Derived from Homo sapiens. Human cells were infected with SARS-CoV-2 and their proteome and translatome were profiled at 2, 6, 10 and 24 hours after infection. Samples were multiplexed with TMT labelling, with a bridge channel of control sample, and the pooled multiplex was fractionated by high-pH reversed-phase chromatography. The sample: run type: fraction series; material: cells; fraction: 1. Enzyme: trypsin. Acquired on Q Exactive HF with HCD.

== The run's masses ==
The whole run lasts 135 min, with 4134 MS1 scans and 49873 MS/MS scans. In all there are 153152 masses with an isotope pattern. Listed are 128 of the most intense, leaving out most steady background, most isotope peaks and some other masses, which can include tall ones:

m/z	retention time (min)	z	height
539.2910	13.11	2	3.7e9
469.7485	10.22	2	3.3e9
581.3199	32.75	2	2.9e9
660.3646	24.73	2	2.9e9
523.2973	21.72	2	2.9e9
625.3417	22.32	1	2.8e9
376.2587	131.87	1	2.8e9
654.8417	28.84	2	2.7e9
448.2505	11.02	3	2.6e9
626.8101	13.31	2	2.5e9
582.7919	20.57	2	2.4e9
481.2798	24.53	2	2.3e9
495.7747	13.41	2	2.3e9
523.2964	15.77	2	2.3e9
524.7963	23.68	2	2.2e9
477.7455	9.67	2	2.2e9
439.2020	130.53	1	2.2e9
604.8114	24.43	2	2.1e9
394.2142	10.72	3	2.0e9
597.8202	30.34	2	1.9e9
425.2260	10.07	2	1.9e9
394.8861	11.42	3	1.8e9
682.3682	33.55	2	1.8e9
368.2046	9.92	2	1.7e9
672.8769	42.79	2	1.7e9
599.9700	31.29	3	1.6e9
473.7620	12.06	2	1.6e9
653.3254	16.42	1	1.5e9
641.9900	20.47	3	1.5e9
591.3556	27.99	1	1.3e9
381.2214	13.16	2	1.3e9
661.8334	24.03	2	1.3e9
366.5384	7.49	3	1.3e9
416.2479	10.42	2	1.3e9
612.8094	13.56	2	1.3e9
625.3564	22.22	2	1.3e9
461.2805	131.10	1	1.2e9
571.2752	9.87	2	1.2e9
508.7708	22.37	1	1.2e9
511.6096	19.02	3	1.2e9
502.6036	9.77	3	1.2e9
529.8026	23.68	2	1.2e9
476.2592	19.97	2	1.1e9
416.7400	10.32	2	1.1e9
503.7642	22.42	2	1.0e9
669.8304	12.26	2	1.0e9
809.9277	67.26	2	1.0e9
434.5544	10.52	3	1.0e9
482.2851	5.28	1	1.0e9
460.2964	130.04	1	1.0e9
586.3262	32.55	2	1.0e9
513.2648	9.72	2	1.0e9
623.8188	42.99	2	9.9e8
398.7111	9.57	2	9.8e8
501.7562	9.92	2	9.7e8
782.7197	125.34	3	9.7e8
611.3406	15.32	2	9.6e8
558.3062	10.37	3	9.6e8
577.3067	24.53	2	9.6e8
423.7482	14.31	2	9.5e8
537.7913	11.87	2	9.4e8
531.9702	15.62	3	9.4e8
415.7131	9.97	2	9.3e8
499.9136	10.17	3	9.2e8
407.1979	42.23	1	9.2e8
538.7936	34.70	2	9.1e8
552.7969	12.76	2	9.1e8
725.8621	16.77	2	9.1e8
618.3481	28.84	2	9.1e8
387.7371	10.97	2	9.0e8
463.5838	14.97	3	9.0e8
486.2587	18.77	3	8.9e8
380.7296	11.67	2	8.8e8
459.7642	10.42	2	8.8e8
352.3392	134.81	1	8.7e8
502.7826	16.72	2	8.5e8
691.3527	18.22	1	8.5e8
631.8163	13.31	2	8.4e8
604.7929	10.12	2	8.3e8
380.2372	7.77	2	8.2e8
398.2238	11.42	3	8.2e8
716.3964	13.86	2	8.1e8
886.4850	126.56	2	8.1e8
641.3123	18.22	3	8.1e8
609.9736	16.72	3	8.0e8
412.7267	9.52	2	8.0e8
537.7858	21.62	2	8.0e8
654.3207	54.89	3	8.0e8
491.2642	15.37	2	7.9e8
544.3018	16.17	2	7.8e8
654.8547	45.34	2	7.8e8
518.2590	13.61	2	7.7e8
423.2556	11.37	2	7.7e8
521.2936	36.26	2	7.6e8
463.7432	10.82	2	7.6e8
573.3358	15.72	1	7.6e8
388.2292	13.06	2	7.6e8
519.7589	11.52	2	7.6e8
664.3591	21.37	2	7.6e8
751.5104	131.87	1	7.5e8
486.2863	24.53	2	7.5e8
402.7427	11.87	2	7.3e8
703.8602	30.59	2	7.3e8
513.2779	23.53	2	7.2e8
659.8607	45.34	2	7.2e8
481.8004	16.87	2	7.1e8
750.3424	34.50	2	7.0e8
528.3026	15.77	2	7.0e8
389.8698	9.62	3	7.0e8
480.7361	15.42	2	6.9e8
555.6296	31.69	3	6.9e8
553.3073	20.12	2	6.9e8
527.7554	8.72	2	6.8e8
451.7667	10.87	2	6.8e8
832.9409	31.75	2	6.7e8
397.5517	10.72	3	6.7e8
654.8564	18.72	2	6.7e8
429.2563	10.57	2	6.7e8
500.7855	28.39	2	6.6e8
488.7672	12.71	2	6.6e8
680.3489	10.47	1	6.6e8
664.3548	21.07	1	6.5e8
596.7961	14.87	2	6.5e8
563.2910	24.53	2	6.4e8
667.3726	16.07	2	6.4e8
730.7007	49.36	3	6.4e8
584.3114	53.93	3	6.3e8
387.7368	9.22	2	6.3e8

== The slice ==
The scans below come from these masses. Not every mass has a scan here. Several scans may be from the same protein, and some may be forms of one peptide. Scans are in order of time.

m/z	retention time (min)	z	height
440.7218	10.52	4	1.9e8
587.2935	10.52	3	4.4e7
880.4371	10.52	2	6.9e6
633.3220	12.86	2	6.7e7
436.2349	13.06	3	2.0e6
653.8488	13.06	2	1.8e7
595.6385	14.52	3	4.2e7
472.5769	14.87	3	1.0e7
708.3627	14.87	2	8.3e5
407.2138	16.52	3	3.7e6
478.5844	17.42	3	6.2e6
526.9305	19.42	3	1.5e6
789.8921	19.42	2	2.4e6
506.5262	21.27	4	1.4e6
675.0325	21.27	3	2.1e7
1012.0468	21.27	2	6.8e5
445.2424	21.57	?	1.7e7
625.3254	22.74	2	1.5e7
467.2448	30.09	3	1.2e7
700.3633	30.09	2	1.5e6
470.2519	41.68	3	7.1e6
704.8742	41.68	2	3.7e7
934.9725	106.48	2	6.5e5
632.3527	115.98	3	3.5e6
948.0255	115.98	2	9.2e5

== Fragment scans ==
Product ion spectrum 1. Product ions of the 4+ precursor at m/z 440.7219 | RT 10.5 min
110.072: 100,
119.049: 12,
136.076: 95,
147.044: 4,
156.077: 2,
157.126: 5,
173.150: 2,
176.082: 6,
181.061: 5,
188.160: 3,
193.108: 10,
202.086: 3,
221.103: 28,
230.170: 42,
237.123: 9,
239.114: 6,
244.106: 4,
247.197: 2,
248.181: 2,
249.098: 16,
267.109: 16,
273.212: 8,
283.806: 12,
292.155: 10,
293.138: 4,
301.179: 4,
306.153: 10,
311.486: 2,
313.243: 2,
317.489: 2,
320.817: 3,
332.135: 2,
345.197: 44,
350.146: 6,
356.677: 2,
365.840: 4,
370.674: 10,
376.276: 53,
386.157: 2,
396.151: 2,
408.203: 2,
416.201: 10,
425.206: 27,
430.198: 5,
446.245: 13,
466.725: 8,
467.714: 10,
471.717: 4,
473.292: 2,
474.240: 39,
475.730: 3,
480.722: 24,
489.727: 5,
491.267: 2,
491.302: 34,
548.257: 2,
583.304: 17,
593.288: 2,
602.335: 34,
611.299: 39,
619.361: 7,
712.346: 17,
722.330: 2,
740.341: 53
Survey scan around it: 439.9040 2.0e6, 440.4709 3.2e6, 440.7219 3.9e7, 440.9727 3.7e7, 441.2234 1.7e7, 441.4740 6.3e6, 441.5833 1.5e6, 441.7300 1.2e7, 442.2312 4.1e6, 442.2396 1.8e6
ID: [TMT6plex]-EDHENSQNNSK[TMT6plex]
Reliability: highly likely
Protein: Uncharacterized protein encoded by LINC02872 (LINC02872, A2RU37)
Peak identities:
m/z 376.276: y1
m/z 474.240: b2
m/z 611.299: b3
m/z 306.153: b3 2+
m/z 740.341: b4
m/z 370.674: b4 2+
m/z 593.288: b3-H2O
m/z 722.330: b4-H2O
m/z 446.245: a2
m/z 583.304: a3
m/z 712.346: a4
m/z 110.072: immonium H
m/z 230.170: intact tag

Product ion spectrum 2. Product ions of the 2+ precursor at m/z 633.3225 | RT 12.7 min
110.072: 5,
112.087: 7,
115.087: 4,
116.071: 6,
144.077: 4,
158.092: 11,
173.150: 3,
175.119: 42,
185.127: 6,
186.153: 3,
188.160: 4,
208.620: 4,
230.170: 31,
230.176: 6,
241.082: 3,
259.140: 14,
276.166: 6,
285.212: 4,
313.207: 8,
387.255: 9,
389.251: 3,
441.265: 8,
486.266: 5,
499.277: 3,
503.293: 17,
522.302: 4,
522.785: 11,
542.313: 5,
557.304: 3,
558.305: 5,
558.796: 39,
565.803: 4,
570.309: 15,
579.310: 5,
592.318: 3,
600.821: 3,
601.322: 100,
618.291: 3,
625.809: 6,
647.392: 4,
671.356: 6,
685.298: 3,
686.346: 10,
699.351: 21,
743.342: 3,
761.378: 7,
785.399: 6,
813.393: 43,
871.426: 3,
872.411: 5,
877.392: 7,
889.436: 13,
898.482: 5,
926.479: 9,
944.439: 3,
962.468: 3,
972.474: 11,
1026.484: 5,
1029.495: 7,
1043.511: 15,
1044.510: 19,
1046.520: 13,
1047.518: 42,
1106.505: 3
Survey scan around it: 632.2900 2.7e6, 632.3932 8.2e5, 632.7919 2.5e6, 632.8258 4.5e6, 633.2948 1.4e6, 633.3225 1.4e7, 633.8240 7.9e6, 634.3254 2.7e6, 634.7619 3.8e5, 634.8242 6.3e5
ID: [TMT6plex]-M[Oxidation]QEENITR
Reliability: almost certain
Protein: DNA-directed RNA polymerases I, II, and III subunit RPABC1 (POLR2E, P19388)
Peak identities:
m/z 175.119: y1
m/z 276.166: y2
m/z 389.251: y3
m/z 503.293: y4
m/z 761.378: y6
m/z 889.436: y7
m/z 877.392: b5
m/z 158.092: y1-NH3
m/z 259.140: y2-NH3
m/z 486.266: y4-NH3
m/z 871.426: y7-H2O
m/z 872.411: y7-NH3
m/z 441.265: b2-CH4SO
m/z 570.309: b3-CH4SO
m/z 699.351: b4-CH4SO
m/z 813.393: b5-CH4SO
m/z 926.479: b6-CH4SO
m/z 972.474: b6-H2O
m/z 601.322: prec-CH4SO 2+
m/z 112.087: immonium R-NH3
m/z 230.170: intact tag

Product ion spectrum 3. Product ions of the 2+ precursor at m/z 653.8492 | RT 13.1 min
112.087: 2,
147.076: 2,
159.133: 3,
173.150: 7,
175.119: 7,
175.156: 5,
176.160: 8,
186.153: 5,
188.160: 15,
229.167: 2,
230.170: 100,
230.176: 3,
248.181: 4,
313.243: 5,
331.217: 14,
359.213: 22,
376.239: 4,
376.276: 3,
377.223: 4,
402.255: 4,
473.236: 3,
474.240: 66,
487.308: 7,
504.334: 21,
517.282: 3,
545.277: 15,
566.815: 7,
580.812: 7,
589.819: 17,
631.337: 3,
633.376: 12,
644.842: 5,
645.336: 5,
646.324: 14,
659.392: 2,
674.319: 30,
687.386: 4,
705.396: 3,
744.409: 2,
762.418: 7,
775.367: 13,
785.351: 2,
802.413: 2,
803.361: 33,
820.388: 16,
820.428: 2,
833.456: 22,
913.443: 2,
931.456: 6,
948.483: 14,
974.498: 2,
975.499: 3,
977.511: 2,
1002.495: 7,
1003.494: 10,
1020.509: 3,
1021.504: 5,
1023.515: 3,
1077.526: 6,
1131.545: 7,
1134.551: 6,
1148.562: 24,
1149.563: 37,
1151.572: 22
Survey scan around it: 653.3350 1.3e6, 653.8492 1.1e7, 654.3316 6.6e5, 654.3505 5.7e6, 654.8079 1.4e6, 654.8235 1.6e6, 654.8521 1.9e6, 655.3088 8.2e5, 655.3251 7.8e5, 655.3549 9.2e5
ID: [TMT6plex]-EDAEEK[TMT6plex]Q
Reliability: almost certain
Protein: Ran-specific GTPase-activating protein (RANBP1, P43487)
Peak identities:
m/z 147.076: y1
m/z 504.334: y2
m/z 633.376: y3
m/z 762.418: y4
m/z 833.456: y5
m/z 948.483: y6
m/z 359.213: b1
m/z 474.240: b2
m/z 545.277: b3
m/z 674.319: b4
m/z 803.361: b5
m/z 580.812: b6 2+
m/z 487.308: y2-NH3
m/z 744.409: y4-H2O
m/z 931.456: y6-NH3
m/z 785.351: b5-H2O
m/z 331.217: a1
m/z 517.282: a3
m/z 646.324: a4
m/z 775.367: a5
m/z 644.842: prec-H2O 2+
m/z 645.336: prec-NH3 2+
m/z 687.386: AEEK[TMT6plex] internal
m/z 230.170: intact tag

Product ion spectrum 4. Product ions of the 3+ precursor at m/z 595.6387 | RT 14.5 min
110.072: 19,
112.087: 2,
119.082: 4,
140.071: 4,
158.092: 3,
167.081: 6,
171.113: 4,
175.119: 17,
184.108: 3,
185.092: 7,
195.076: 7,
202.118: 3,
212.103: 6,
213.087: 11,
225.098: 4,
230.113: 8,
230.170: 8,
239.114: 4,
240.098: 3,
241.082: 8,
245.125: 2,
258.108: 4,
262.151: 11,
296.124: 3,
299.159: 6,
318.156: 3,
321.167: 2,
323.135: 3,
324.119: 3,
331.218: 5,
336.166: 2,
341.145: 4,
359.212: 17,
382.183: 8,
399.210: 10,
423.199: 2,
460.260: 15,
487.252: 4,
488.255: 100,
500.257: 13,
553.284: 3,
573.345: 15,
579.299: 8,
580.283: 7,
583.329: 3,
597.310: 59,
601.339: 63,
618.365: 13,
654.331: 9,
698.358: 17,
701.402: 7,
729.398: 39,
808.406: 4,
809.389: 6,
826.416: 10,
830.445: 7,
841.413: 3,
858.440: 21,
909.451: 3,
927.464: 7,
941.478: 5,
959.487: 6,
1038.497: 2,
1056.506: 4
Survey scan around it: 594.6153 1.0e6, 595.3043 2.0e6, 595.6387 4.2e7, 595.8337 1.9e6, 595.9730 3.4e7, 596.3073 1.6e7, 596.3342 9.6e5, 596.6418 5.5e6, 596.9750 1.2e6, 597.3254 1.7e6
ID: [TMT6plex]-EEIQETQTPTHSR
Reliability: almost certain
Protein: MKI67 FHA domain-interacting nucleolar phosphoprotein (NIFK, Q9BYG3)
Peak identities:
m/z 175.119: y1
m/z 262.151: y2
m/z 399.210: y3
m/z 500.257: y4
m/z 597.310: y5
m/z 299.159: y5 2+
m/z 698.358: y6
m/z 826.416: y7
m/z 927.464: y8
m/z 1056.506: y9
m/z 359.212: b1
m/z 488.255: b2
m/z 601.339: b3
m/z 729.398: b4
m/z 858.440: b5
m/z 959.487: b6
m/z 158.092: y1-NH3
m/z 245.125: y2-NH3
m/z 382.183: y3-NH3
m/z 579.299: y5-H2O
m/z 580.283: y5-NH3
m/z 808.406: y7-H2O
m/z 809.389: y7-NH3
m/z 909.451: y8-H2O
m/z 1038.497: y9-H2O
m/z 583.329: b3-H2O
m/z 841.413: b5-NH3
m/z 941.478: b6-H2O
m/z 331.218: a1
m/z 460.260: a2
m/z 573.345: a3
m/z 701.402: a4
m/z 830.445: a5
m/z 202.118: TQ-CO internal
m/z 212.103: TQ-H2O internal
m/z 225.098: HS internal
m/z 230.113: TQ internal
m/z 239.114: TH internal
m/z 240.098: QE-H2O internal
m/z 258.108: QE internal
m/z 318.156: PTH-H2O internal
m/z 336.166: PTH internal
m/z 423.199: PTHS internal
m/z 110.072: immonium H
m/z 112.087: immonium R-NH3
m/z 230.170: intact tag

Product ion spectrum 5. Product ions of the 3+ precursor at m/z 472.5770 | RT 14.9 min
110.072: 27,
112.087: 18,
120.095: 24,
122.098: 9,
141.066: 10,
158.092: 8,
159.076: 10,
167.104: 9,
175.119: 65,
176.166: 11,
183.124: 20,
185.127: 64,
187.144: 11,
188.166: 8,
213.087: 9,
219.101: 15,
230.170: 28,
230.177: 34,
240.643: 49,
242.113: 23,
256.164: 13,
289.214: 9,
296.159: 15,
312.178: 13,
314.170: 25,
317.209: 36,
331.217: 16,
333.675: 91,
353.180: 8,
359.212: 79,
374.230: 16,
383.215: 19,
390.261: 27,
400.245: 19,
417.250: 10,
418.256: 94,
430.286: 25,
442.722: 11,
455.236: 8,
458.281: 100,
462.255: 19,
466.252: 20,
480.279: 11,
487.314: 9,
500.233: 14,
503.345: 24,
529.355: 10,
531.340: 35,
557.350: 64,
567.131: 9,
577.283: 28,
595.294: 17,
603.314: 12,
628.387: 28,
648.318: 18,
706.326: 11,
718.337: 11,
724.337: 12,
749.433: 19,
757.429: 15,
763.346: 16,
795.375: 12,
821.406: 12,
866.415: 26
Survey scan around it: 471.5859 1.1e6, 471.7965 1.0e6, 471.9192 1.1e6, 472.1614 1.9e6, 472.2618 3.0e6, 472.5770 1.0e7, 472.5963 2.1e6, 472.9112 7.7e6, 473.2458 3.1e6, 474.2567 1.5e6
ID: [TMT6plex]-EVVAEEM[Oxidation]AHR
Reliability: almost certain
Protein: Formin-binding protein 1-like (FNBP1L, Q5T0N5)
Peak identities:
m/z 175.119: y1
m/z 312.178: y2
m/z 383.215: y3
m/z 359.212: b1
m/z 458.281: b2
m/z 557.350: b3
m/z 628.387: b4
m/z 757.429: b5
m/z 158.092: y1-NH3
m/z 466.252: y4-CH4SO
m/z 595.294: y5-CH4SO
m/z 724.337: y6-CH4SO
m/z 795.375: y7-CH4SO
m/z 331.217: a1
m/z 430.286: a2
m/z 529.355: a3
m/z 110.072: immonium H
m/z 112.087: immonium R-NH3
m/z 230.170: intact tag

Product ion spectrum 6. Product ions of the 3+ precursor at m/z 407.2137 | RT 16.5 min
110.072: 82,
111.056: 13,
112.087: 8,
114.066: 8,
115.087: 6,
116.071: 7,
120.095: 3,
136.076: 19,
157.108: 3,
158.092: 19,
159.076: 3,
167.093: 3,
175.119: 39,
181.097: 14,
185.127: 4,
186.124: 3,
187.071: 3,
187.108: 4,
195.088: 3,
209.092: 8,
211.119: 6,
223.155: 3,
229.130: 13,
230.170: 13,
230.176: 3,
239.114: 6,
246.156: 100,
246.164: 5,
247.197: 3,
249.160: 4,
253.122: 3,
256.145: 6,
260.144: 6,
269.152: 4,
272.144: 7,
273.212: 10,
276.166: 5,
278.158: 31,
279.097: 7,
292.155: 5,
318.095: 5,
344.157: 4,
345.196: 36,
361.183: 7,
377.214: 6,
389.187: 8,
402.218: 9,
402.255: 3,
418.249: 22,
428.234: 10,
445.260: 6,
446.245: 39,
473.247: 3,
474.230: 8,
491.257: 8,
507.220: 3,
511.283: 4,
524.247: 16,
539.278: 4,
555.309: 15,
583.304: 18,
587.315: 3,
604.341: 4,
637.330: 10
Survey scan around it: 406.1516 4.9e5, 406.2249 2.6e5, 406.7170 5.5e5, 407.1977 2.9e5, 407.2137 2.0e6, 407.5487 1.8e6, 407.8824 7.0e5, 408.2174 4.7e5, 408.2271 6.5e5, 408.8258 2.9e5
ID: [TMT6plex]-DTHIYDAR
Reliability: almost certain
Protein: WD repeat-containing protein 76 (WDR76, Q9H967)
Peak identities:
m/z 175.119: y1
m/z 246.156: y2
m/z 361.183: y3
m/z 181.097: y3 2+
m/z 524.247: y4
m/z 637.330: y5
m/z 345.196: b1
m/z 446.245: b2
m/z 583.304: b3
m/z 292.155: b3 2+
m/z 157.108: y1-H2O
m/z 158.092: y1-NH3
m/z 229.130: y2-NH3
m/z 344.157: y3-NH3
m/z 507.220: y4-NH3
m/z 428.234: b2-H2O
m/z 418.249: a2
m/z 555.309: a3
m/z 159.076: DA-CO internal
m/z 187.071: DA internal
m/z 211.119: TH-CO internal
m/z 239.114: TH internal
m/z 279.097: YD internal
m/z 110.072: immonium H
m/z 112.087: immonium R-NH3
m/z 136.076: immonium Y
m/z 230.170: intact tag

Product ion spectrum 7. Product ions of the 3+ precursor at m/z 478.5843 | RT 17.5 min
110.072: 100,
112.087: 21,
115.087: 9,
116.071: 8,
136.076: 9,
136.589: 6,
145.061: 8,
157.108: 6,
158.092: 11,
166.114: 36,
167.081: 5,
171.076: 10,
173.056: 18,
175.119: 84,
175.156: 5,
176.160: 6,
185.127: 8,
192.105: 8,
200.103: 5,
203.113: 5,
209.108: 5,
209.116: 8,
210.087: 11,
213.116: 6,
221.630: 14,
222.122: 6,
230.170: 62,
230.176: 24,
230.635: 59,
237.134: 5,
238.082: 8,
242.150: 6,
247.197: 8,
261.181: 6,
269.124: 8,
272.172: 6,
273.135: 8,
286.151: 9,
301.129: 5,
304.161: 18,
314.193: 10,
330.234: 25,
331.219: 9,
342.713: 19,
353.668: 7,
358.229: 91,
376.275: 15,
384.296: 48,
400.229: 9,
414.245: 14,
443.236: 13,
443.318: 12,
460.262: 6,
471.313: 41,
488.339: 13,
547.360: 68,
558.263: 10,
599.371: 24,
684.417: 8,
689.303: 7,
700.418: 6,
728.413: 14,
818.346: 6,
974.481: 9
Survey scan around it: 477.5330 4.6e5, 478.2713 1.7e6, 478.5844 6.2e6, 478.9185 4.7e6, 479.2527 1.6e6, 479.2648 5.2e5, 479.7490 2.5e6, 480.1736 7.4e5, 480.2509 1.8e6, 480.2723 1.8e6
ID: [TMT6plex]-QLQEMDERR
Reliability: almost certain
Protein: Formin-binding protein 1-like (FNBP1L, Q5T0N5)
Peak identities:
m/z 175.119: y1
m/z 331.219: y2
m/z 166.114: y2 2+
m/z 460.262: y3
m/z 230.635: y3 2+
m/z 353.668: y5 2+
m/z 358.229: b1
m/z 471.313: b2
m/z 599.371: b3
m/z 728.413: b4
m/z 974.481: b6
m/z 157.108: y1-H2O
m/z 158.092: y1-NH3
m/z 314.193: y2-NH3
m/z 443.236: y3-NH3
m/z 221.630: y3-H2O 2+
m/z 222.122: y3-NH3 2+
m/z 558.263: y4-NH3
m/z 689.303: y5-NH3
m/z 818.346: y6-NH3
m/z 330.234: a1
m/z 443.318: a2
m/z 700.418: a4
m/z 242.150: LQ internal
m/z 286.151: ER internal
m/z 112.087: immonium R-NH3
m/z 230.170: intact tag

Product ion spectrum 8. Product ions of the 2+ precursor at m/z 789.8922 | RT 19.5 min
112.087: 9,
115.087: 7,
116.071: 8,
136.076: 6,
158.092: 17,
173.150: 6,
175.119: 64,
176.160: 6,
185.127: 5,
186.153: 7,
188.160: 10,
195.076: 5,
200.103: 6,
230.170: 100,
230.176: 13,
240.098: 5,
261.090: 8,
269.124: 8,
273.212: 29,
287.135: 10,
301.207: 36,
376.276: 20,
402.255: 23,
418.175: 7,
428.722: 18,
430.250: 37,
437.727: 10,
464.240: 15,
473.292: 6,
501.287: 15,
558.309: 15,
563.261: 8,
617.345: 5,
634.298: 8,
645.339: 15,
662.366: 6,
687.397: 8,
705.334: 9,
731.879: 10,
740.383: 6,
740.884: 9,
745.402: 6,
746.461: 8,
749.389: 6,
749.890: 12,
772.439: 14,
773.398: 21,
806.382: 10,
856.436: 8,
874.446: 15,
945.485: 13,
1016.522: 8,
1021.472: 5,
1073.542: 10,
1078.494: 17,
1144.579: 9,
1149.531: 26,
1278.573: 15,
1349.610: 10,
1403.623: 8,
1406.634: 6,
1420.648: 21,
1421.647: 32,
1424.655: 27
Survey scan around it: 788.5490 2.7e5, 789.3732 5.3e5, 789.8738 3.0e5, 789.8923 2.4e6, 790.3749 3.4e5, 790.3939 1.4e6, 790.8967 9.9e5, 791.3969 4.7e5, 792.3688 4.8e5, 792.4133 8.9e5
ID: [TMT6plex]-AEAGSQTAAGAMER
Reliability: almost certain
Protein: 2',5'-phosphodiesterase 12 (PDE12, Q6L8Q7)
Peak identities:
m/z 175.119: y1
m/z 563.261: y5
m/z 634.298: y6
m/z 705.334: y7
m/z 806.382: y8
m/z 1021.472: y10
m/z 1078.494: y11
m/z 1149.531: y12
m/z 1278.573: y13
m/z 301.207: b1
m/z 430.250: b2
m/z 501.287: b3
m/z 558.309: b4
m/z 645.339: b5
m/z 773.398: b6
m/z 874.446: b7
m/z 945.485: b8
m/z 1016.522: b9
m/z 1073.542: b10
m/z 1144.579: b11
m/z 158.092: y1-NH3
m/z 287.135: y2-NH3
m/z 418.175: y3-NH3
m/z 856.436: b7-H2O
m/z 273.212: a1
m/z 402.255: a2
m/z 473.292: a3
m/z 617.345: a5
m/z 745.402: a6
m/z 200.103: AAG internal
m/z 261.090: ME internal
m/z 112.087: immonium R-NH3
m/z 230.170: intact tag

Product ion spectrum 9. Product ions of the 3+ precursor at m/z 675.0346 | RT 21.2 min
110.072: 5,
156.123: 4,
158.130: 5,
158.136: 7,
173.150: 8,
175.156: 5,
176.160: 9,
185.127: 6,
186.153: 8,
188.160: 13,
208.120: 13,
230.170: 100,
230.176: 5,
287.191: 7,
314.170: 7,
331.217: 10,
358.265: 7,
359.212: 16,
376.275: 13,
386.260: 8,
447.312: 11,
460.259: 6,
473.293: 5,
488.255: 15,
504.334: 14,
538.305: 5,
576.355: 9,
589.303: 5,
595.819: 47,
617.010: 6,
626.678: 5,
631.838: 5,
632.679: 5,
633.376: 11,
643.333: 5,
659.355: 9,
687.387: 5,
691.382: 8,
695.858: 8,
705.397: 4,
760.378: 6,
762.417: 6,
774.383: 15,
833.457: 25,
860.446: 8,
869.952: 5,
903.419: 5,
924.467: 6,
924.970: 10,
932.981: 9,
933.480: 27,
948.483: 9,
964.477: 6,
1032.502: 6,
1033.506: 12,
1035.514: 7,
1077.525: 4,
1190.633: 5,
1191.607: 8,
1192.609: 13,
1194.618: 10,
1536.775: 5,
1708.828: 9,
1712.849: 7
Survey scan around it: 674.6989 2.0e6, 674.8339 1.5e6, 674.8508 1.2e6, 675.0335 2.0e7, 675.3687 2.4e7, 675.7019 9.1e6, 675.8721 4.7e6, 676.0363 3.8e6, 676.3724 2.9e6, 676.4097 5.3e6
Relative to scan 3, this peptide measures about 716.40 Da heavier. Recurring here: scan 3's b1, y2, y3, y4, y5 and y6. Moved by the same mass: that scan's b2 to 1190.633 (b6 here).
ID: [TMT6plex]-EETK[TMT6plex]EDAEEK[TMT6plex]Q
Reliability: almost certain
Protein: Ran-specific GTPase-activating protein (RANBP1, P43487)
Peak identities:
m/z 504.334: y2
m/z 633.376: y3
m/z 762.417: y4
m/z 833.457: y5
m/z 948.483: y6
m/z 1077.525: y7
m/z 359.212: b1
m/z 488.255: b2
m/z 589.303: b3
m/z 538.305: b5 2+
m/z 1190.633: b6
m/z 595.819: b6 2+
m/z 695.858: b8 2+
m/z 760.378: b9 2+
m/z 331.217: a1
m/z 460.259: a2
m/z 687.387: AEEK[TMT6plex] internal
m/z 230.170: intact tag

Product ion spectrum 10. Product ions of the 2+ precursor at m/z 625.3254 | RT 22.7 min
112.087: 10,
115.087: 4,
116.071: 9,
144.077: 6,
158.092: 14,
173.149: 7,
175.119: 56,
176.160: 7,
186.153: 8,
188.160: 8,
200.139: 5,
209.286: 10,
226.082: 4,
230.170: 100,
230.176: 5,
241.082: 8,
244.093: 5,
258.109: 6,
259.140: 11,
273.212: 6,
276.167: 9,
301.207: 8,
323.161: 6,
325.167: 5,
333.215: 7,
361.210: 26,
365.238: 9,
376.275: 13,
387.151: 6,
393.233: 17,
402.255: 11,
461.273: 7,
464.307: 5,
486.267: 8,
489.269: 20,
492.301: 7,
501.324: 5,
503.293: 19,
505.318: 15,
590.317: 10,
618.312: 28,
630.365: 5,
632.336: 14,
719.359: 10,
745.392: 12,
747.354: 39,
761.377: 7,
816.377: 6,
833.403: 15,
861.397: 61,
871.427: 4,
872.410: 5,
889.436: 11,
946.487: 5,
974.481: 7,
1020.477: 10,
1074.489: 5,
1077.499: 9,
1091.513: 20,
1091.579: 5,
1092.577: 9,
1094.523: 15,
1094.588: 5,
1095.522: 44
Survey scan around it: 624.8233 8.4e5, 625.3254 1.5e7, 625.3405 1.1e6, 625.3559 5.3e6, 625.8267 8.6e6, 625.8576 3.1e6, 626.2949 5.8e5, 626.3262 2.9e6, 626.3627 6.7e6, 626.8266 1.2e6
Relative to scan 2, the neutral mass is about 15.99 Da lighter. The peaks in common include that scan's y1, y2, y4, y6 and y7. Moved by the same mass: scan 2's b5 to 861.397.
ID: [TMT6plex]-MQEENITR
Reliability: almost certain
Protein: DNA-directed RNA polymerases I, II, and III subunit RPABC1 (POLR2E, P19388)
Peak identities:
m/z 175.119: y1
m/z 276.167: y2
m/z 503.293: y4
m/z 632.336: y5
m/z 761.377: y6
m/z 889.436: y7
m/z 361.210: b1
m/z 489.269: b2
m/z 618.312: b3
m/z 747.354: b4
m/z 861.397: b5
m/z 974.481: b6
m/z 158.092: y1-NH3
m/z 259.140: y2-NH3
m/z 486.267: y4-NH3
m/z 871.427: y7-H2O
m/z 872.410: y7-NH3
m/z 333.215: a1
m/z 461.273: a2
m/z 590.317: a3
m/z 719.359: a4
m/z 833.403: a5
m/z 946.487: a6
m/z 226.082: EN-H2O internal
m/z 244.093: EN internal
m/z 258.109: QE internal
m/z 387.151: QEE internal
m/z 112.087: immonium R-NH3
m/z 230.170: intact tag

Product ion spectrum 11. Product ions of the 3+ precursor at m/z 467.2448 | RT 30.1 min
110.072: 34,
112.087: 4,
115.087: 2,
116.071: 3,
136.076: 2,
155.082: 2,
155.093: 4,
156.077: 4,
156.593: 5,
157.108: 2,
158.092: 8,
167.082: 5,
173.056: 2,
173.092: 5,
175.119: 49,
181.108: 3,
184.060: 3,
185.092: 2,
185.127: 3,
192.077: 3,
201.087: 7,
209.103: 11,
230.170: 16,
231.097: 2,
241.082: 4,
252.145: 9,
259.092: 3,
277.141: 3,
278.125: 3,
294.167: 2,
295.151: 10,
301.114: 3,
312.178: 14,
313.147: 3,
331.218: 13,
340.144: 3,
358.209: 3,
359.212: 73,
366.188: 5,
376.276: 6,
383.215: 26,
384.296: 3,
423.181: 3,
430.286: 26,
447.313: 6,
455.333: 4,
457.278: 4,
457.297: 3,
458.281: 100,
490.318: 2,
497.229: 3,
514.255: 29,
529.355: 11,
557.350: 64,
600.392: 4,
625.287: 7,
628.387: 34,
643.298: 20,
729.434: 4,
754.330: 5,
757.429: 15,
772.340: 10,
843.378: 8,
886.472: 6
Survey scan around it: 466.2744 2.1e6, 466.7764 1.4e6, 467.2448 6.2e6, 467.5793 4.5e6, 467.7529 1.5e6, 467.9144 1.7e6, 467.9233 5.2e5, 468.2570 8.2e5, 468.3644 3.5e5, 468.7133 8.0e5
Compared with scan 5, the neutral mass is about 16.00 Da lighter. The peaks in common include scan 5's b1, b2, b3, b4, b5, y1, y2 and y3.
ID: [TMT6plex]-EVVAEEMAHR
Reliability: almost certain
Protein: Formin-binding protein 1-like (FNBP1L, Q5T0N5)
Peak identities:
m/z 175.119: y1
m/z 312.178: y2
m/z 156.593: y2 2+
m/z 383.215: y3
m/z 514.255: y4
m/z 643.298: y5
m/z 772.340: y6
m/z 843.378: y7
m/z 359.212: b1
m/z 458.281: b2
m/z 557.350: b3
m/z 628.387: b4
m/z 757.429: b5
m/z 886.472: b6
m/z 157.108: y1-H2O
m/z 158.092: y1-NH3
m/z 294.167: y2-H2O
m/z 295.151: y2-NH3
m/z 366.188: y3-NH3
m/z 497.229: y4-NH3
m/z 625.287: y5-H2O
m/z 313.147: y5-H2O 2+
m/z 754.330: y6-H2O
m/z 331.218: a1
m/z 430.286: a2
m/z 529.355: a3
m/z 600.392: a4
m/z 729.434: a5
m/z 173.092: AE-CO internal
m/z 181.108: AH-CO internal
m/z 201.087: AE internal
m/z 209.103: AH internal
m/z 231.097: EE-CO internal
m/z 241.082: EE-H2O internal
m/z 259.092: EE internal
m/z 340.144: MAH internal
m/z 110.072: immonium H
m/z 112.087: immonium R-NH3
m/z 230.170: intact tag

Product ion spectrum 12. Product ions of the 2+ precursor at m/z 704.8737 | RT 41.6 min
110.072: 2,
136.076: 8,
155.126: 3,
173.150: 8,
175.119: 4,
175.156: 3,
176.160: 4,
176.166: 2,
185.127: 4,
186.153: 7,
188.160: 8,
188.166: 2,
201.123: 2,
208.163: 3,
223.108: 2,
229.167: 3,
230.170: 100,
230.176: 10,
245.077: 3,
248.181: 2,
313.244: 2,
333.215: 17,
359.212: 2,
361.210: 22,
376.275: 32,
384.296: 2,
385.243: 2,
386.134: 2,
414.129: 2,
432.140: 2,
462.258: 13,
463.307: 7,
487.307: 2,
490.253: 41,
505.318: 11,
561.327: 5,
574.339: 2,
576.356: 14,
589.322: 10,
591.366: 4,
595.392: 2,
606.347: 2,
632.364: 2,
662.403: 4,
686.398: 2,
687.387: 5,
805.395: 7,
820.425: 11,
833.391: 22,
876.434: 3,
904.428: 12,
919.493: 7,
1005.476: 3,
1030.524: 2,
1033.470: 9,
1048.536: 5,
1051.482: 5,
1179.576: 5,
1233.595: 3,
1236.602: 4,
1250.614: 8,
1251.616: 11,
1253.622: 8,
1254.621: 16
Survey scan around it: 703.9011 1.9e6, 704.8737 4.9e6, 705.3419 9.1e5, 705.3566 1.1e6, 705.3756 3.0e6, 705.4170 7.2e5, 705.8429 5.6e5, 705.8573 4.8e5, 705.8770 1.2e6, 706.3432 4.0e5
ID: [TMT6plex]-MEVDEAEK[TMT6plex]
Reliability: almost certain
Protein: 26S proteasome non-ATPase regulatory subunit 1 (PSMD1, Q99460)
Peak identities:
m/z 376.275: y1
m/z 505.318: y2
m/z 576.356: y3
m/z 820.425: y5
m/z 919.493: y6
m/z 1048.536: y7
m/z 361.210: b1
m/z 490.253: b2
m/z 589.322: b3
m/z 833.391: b5
m/z 904.428: b6
m/z 1033.470: b7
m/z 487.307: y2-H2O
m/z 687.387: y4-H2O
m/z 1030.524: y7-H2O
m/z 333.215: a1
m/z 462.258: a2
m/z 561.327: a3
m/z 805.395: a5
m/z 876.434: a6
m/z 1005.476: a7
m/z 245.077: DE internal
m/z 230.170: intact tag

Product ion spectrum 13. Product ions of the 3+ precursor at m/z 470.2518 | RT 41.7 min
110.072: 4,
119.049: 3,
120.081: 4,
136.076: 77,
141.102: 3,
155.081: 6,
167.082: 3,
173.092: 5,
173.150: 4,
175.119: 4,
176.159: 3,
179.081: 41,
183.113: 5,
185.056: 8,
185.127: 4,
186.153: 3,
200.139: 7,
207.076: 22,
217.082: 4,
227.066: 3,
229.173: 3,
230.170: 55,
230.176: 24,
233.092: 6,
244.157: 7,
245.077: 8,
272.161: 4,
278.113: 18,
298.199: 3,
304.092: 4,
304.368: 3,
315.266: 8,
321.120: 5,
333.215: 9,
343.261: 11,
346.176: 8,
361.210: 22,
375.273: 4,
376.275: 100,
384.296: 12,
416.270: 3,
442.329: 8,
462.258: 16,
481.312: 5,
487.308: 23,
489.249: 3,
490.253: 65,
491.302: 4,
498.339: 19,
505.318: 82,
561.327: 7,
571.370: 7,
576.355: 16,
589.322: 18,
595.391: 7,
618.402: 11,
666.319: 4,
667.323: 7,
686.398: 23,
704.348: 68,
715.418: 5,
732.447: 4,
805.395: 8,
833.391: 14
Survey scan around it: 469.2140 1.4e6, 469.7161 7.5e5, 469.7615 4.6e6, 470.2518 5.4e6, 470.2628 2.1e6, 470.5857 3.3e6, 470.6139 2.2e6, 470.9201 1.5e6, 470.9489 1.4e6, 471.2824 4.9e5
The same neutral mass as scan 12, in a different charge state and at about the same time. Shared peaks include scan 12's b1, b2, b3, b5, y1, y2 and y3.
ID: [TMT6plex]-MEVDEAEK[TMT6plex]
Reliability: almost certain
Protein: 26S proteasome non-ATPase regulatory subunit 1 (PSMD1, Q99460)
Peak identities:
m/z 376.275: y1
m/z 505.318: y2
m/z 576.355: y3
m/z 361.210: b1
m/z 490.253: b2
m/z 589.322: b3
m/z 704.348: b4
m/z 833.391: b5
m/z 487.308: y2-H2O
m/z 244.157: y2-H2O 2+
m/z 333.215: a1
m/z 462.258: a2
m/z 561.327: a3
m/z 805.395: a5
m/z 217.082: DE-CO internal
m/z 227.066: DE-H2O internal
m/z 245.077: DE internal
m/z 230.170: intact tag

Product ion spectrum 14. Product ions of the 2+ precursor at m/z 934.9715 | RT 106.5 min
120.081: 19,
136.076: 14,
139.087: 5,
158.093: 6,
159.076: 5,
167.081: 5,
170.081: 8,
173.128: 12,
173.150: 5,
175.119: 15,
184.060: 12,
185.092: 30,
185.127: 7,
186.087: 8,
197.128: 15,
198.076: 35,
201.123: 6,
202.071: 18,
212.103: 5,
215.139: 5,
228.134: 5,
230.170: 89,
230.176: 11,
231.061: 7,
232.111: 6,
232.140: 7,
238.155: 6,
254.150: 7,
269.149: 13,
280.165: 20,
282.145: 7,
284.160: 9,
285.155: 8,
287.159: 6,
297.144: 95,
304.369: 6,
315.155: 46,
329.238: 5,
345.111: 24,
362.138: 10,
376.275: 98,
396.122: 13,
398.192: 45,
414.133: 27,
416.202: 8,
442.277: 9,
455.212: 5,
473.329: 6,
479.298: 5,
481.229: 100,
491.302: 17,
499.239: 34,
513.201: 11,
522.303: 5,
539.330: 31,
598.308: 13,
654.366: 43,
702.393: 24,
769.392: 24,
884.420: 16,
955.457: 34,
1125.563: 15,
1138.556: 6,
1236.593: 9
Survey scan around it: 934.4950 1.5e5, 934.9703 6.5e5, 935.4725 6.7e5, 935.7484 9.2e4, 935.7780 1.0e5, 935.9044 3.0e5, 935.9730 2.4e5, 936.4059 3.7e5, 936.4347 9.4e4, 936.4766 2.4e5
ID: no confident match

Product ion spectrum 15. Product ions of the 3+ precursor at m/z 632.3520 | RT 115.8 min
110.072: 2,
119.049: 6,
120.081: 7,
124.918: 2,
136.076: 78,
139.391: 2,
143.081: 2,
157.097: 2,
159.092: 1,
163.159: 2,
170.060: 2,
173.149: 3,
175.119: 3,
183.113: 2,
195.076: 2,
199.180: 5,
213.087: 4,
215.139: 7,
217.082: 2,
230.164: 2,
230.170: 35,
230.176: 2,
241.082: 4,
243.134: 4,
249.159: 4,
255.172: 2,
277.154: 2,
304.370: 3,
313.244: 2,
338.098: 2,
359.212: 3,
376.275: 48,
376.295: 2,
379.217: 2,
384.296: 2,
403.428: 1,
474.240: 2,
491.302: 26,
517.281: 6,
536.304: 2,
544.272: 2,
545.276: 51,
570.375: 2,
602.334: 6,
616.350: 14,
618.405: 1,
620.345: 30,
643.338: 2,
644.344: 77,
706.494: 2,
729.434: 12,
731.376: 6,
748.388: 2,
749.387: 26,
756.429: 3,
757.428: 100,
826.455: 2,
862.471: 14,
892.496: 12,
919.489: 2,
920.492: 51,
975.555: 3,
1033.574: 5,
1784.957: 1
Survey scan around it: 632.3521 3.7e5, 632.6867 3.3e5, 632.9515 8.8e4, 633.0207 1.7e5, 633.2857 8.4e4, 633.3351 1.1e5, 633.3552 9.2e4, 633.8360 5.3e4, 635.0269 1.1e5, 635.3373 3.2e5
ID: [TMT6plex]-EGEVLYIIEEDK[TMT6plex]
Reliability: almost certain
Protein: Formin-binding protein 1-like (FNBP1L, Q5T0N5)
Peak identities:
m/z 376.275: y1
m/z 491.302: y2
m/z 620.345: y3
m/z 749.387: y4
m/z 862.471: y5
m/z 975.555: y6
m/z 359.212: b1
m/z 545.276: b3
m/z 644.344: b4
m/z 757.428: b5
m/z 920.492: b6
m/z 1033.574: b7
m/z 602.334: y3-H2O
m/z 731.376: y4-H2O
m/z 517.281: a3
m/z 616.350: a4
m/z 729.434: a5
m/z 892.496: a6
m/z 215.139: IE-CO internal
m/z 243.134: IE internal
m/z 249.159: LY-CO internal
m/z 277.154: LY internal
m/z 136.076: immonium Y
m/z 230.170: intact tag

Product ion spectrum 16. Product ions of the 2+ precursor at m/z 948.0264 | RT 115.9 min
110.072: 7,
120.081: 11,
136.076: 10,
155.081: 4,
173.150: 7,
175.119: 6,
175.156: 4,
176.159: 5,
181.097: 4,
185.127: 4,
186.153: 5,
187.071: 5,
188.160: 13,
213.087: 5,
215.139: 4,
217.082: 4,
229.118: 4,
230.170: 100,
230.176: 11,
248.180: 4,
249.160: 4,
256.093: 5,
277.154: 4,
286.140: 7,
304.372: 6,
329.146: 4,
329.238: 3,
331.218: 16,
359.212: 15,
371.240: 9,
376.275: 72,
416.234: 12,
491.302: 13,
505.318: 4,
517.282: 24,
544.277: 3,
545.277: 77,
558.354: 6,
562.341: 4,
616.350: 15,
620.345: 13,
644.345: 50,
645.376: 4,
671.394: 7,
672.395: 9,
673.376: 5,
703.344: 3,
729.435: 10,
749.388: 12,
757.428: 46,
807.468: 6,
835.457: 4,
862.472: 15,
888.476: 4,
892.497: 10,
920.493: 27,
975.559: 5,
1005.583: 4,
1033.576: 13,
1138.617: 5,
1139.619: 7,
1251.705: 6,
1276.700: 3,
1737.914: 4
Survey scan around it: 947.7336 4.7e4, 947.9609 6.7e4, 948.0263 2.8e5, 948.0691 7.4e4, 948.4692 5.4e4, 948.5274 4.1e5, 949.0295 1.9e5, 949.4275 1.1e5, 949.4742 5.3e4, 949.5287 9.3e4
The same neutral mass as scan 15, at another charge and at about the same time. Recurring here: scan 15's b6, b7, y1, y2, y3, y4, y5 and y6.
ID: [TMT6plex]-EGEVLYIIEEDK[TMT6plex]
Reliability: almost certain
Protein: Formin-binding protein 1-like (FNBP1L, Q5T0N5)
Peak identities:
m/z 376.275: y1
m/z 491.302: y2
m/z 620.345: y3
m/z 749.388: y4
m/z 862.472: y5
m/z 975.559: y6
m/z 1138.617: y7
m/z 1251.705: y8
m/z 359.212: b1
m/z 416.234: b2
m/z 545.277: b3
m/z 644.345: b4
m/z 757.428: b5
m/z 920.493: b6
m/z 1033.576: b7
m/z 331.218: a1
m/z 517.282: a3
m/z 616.350: a4
m/z 729.435: a5
m/z 892.497: a6
m/z 1005.583: a7
m/z 187.071: GE internal
m/z 229.118: EV internal
m/z 249.160: LY-CO internal
m/z 277.154: LY internal
m/z 286.140: GEV internal
m/z 136.076: immonium Y
m/z 230.170: intact tag
m/z 1139.619: y7 iso1

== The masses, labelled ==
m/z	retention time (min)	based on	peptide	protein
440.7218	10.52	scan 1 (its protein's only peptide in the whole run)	[TMT6plex]-EDHENSQNNSK[TMT6plex]	LINC02872 (rests on one peptide)
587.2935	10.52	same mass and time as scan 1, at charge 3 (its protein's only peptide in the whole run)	[TMT6plex]-EDHENSQNNSK[TMT6plex]	LINC02872 (rests on one peptide)
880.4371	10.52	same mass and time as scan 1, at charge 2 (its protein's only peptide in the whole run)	[TMT6plex]-EDHENSQNNSK[TMT6plex]	LINC02872 (rests on one peptide)
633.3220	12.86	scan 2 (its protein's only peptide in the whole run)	[TMT6plex]-M[Oxidation]QEENITR	POLR2E (rests on one peptide)
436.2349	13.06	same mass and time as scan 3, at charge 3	[TMT6plex]-EDAEEK[TMT6plex]Q	RANBP1
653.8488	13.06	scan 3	[TMT6plex]-EDAEEK[TMT6plex]Q	RANBP1
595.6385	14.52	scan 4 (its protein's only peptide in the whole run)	[TMT6plex]-EEIQETQTPTHSR	NIFK (rests on one peptide)
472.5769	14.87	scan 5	[TMT6plex]-EVVAEEM[Oxidation]AHR	FNBP1L
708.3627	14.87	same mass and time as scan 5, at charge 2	[TMT6plex]-EVVAEEM[Oxidation]AHR	FNBP1L
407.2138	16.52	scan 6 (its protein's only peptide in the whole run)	[TMT6plex]-DTHIYDAR	WDR76 (rests on one peptide)
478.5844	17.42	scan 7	[TMT6plex]-QLQEMDERR	FNBP1L
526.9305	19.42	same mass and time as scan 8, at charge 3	[TMT6plex]-AEAGSQTAAGAMER	PDE12
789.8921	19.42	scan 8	[TMT6plex]-AEAGSQTAAGAMER	PDE12
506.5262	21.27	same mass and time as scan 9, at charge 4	[TMT6plex]-EETK[TMT6plex]EDAEEK[TMT6plex]Q	RANBP1
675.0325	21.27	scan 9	[TMT6plex]-EETK[TMT6plex]EDAEEK[TMT6plex]Q	RANBP1
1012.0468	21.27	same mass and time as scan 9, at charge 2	[TMT6plex]-EETK[TMT6plex]EDAEEK[TMT6plex]Q	RANBP1
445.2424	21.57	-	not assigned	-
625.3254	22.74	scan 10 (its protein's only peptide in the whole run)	[TMT6plex]-MQEENITR	POLR2E (rests on one peptide)
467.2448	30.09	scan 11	[TMT6plex]-EVVAEEMAHR	FNBP1L
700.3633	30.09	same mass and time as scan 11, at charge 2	[TMT6plex]-EVVAEEMAHR	FNBP1L
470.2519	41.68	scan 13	[TMT6plex]-MEVDEAEK[TMT6plex]	PSMD1
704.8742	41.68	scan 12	[TMT6plex]-MEVDEAEK[TMT6plex]	PSMD1
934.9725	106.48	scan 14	not assigned	-
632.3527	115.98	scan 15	[TMT6plex]-EGEVLYIIEEDK[TMT6plex]	FNBP1L
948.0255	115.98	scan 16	[TMT6plex]-EGEVLYIIEEDK[TMT6plex]	FNBP1L

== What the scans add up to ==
- Scans 3 and 9: 2 peptides of Ran-specific GTPase-activating protein (RANBP1, P43487). These scans cover residues 191-201 of its 201 residues.
- Scans 5, 7, 11, 15 and 16: 3 peptides of Formin-binding protein 1-like (FNBP1L, Q5T0N5). These scans cover residues 87-96, 214-222 and 561-572 of its 605 residues.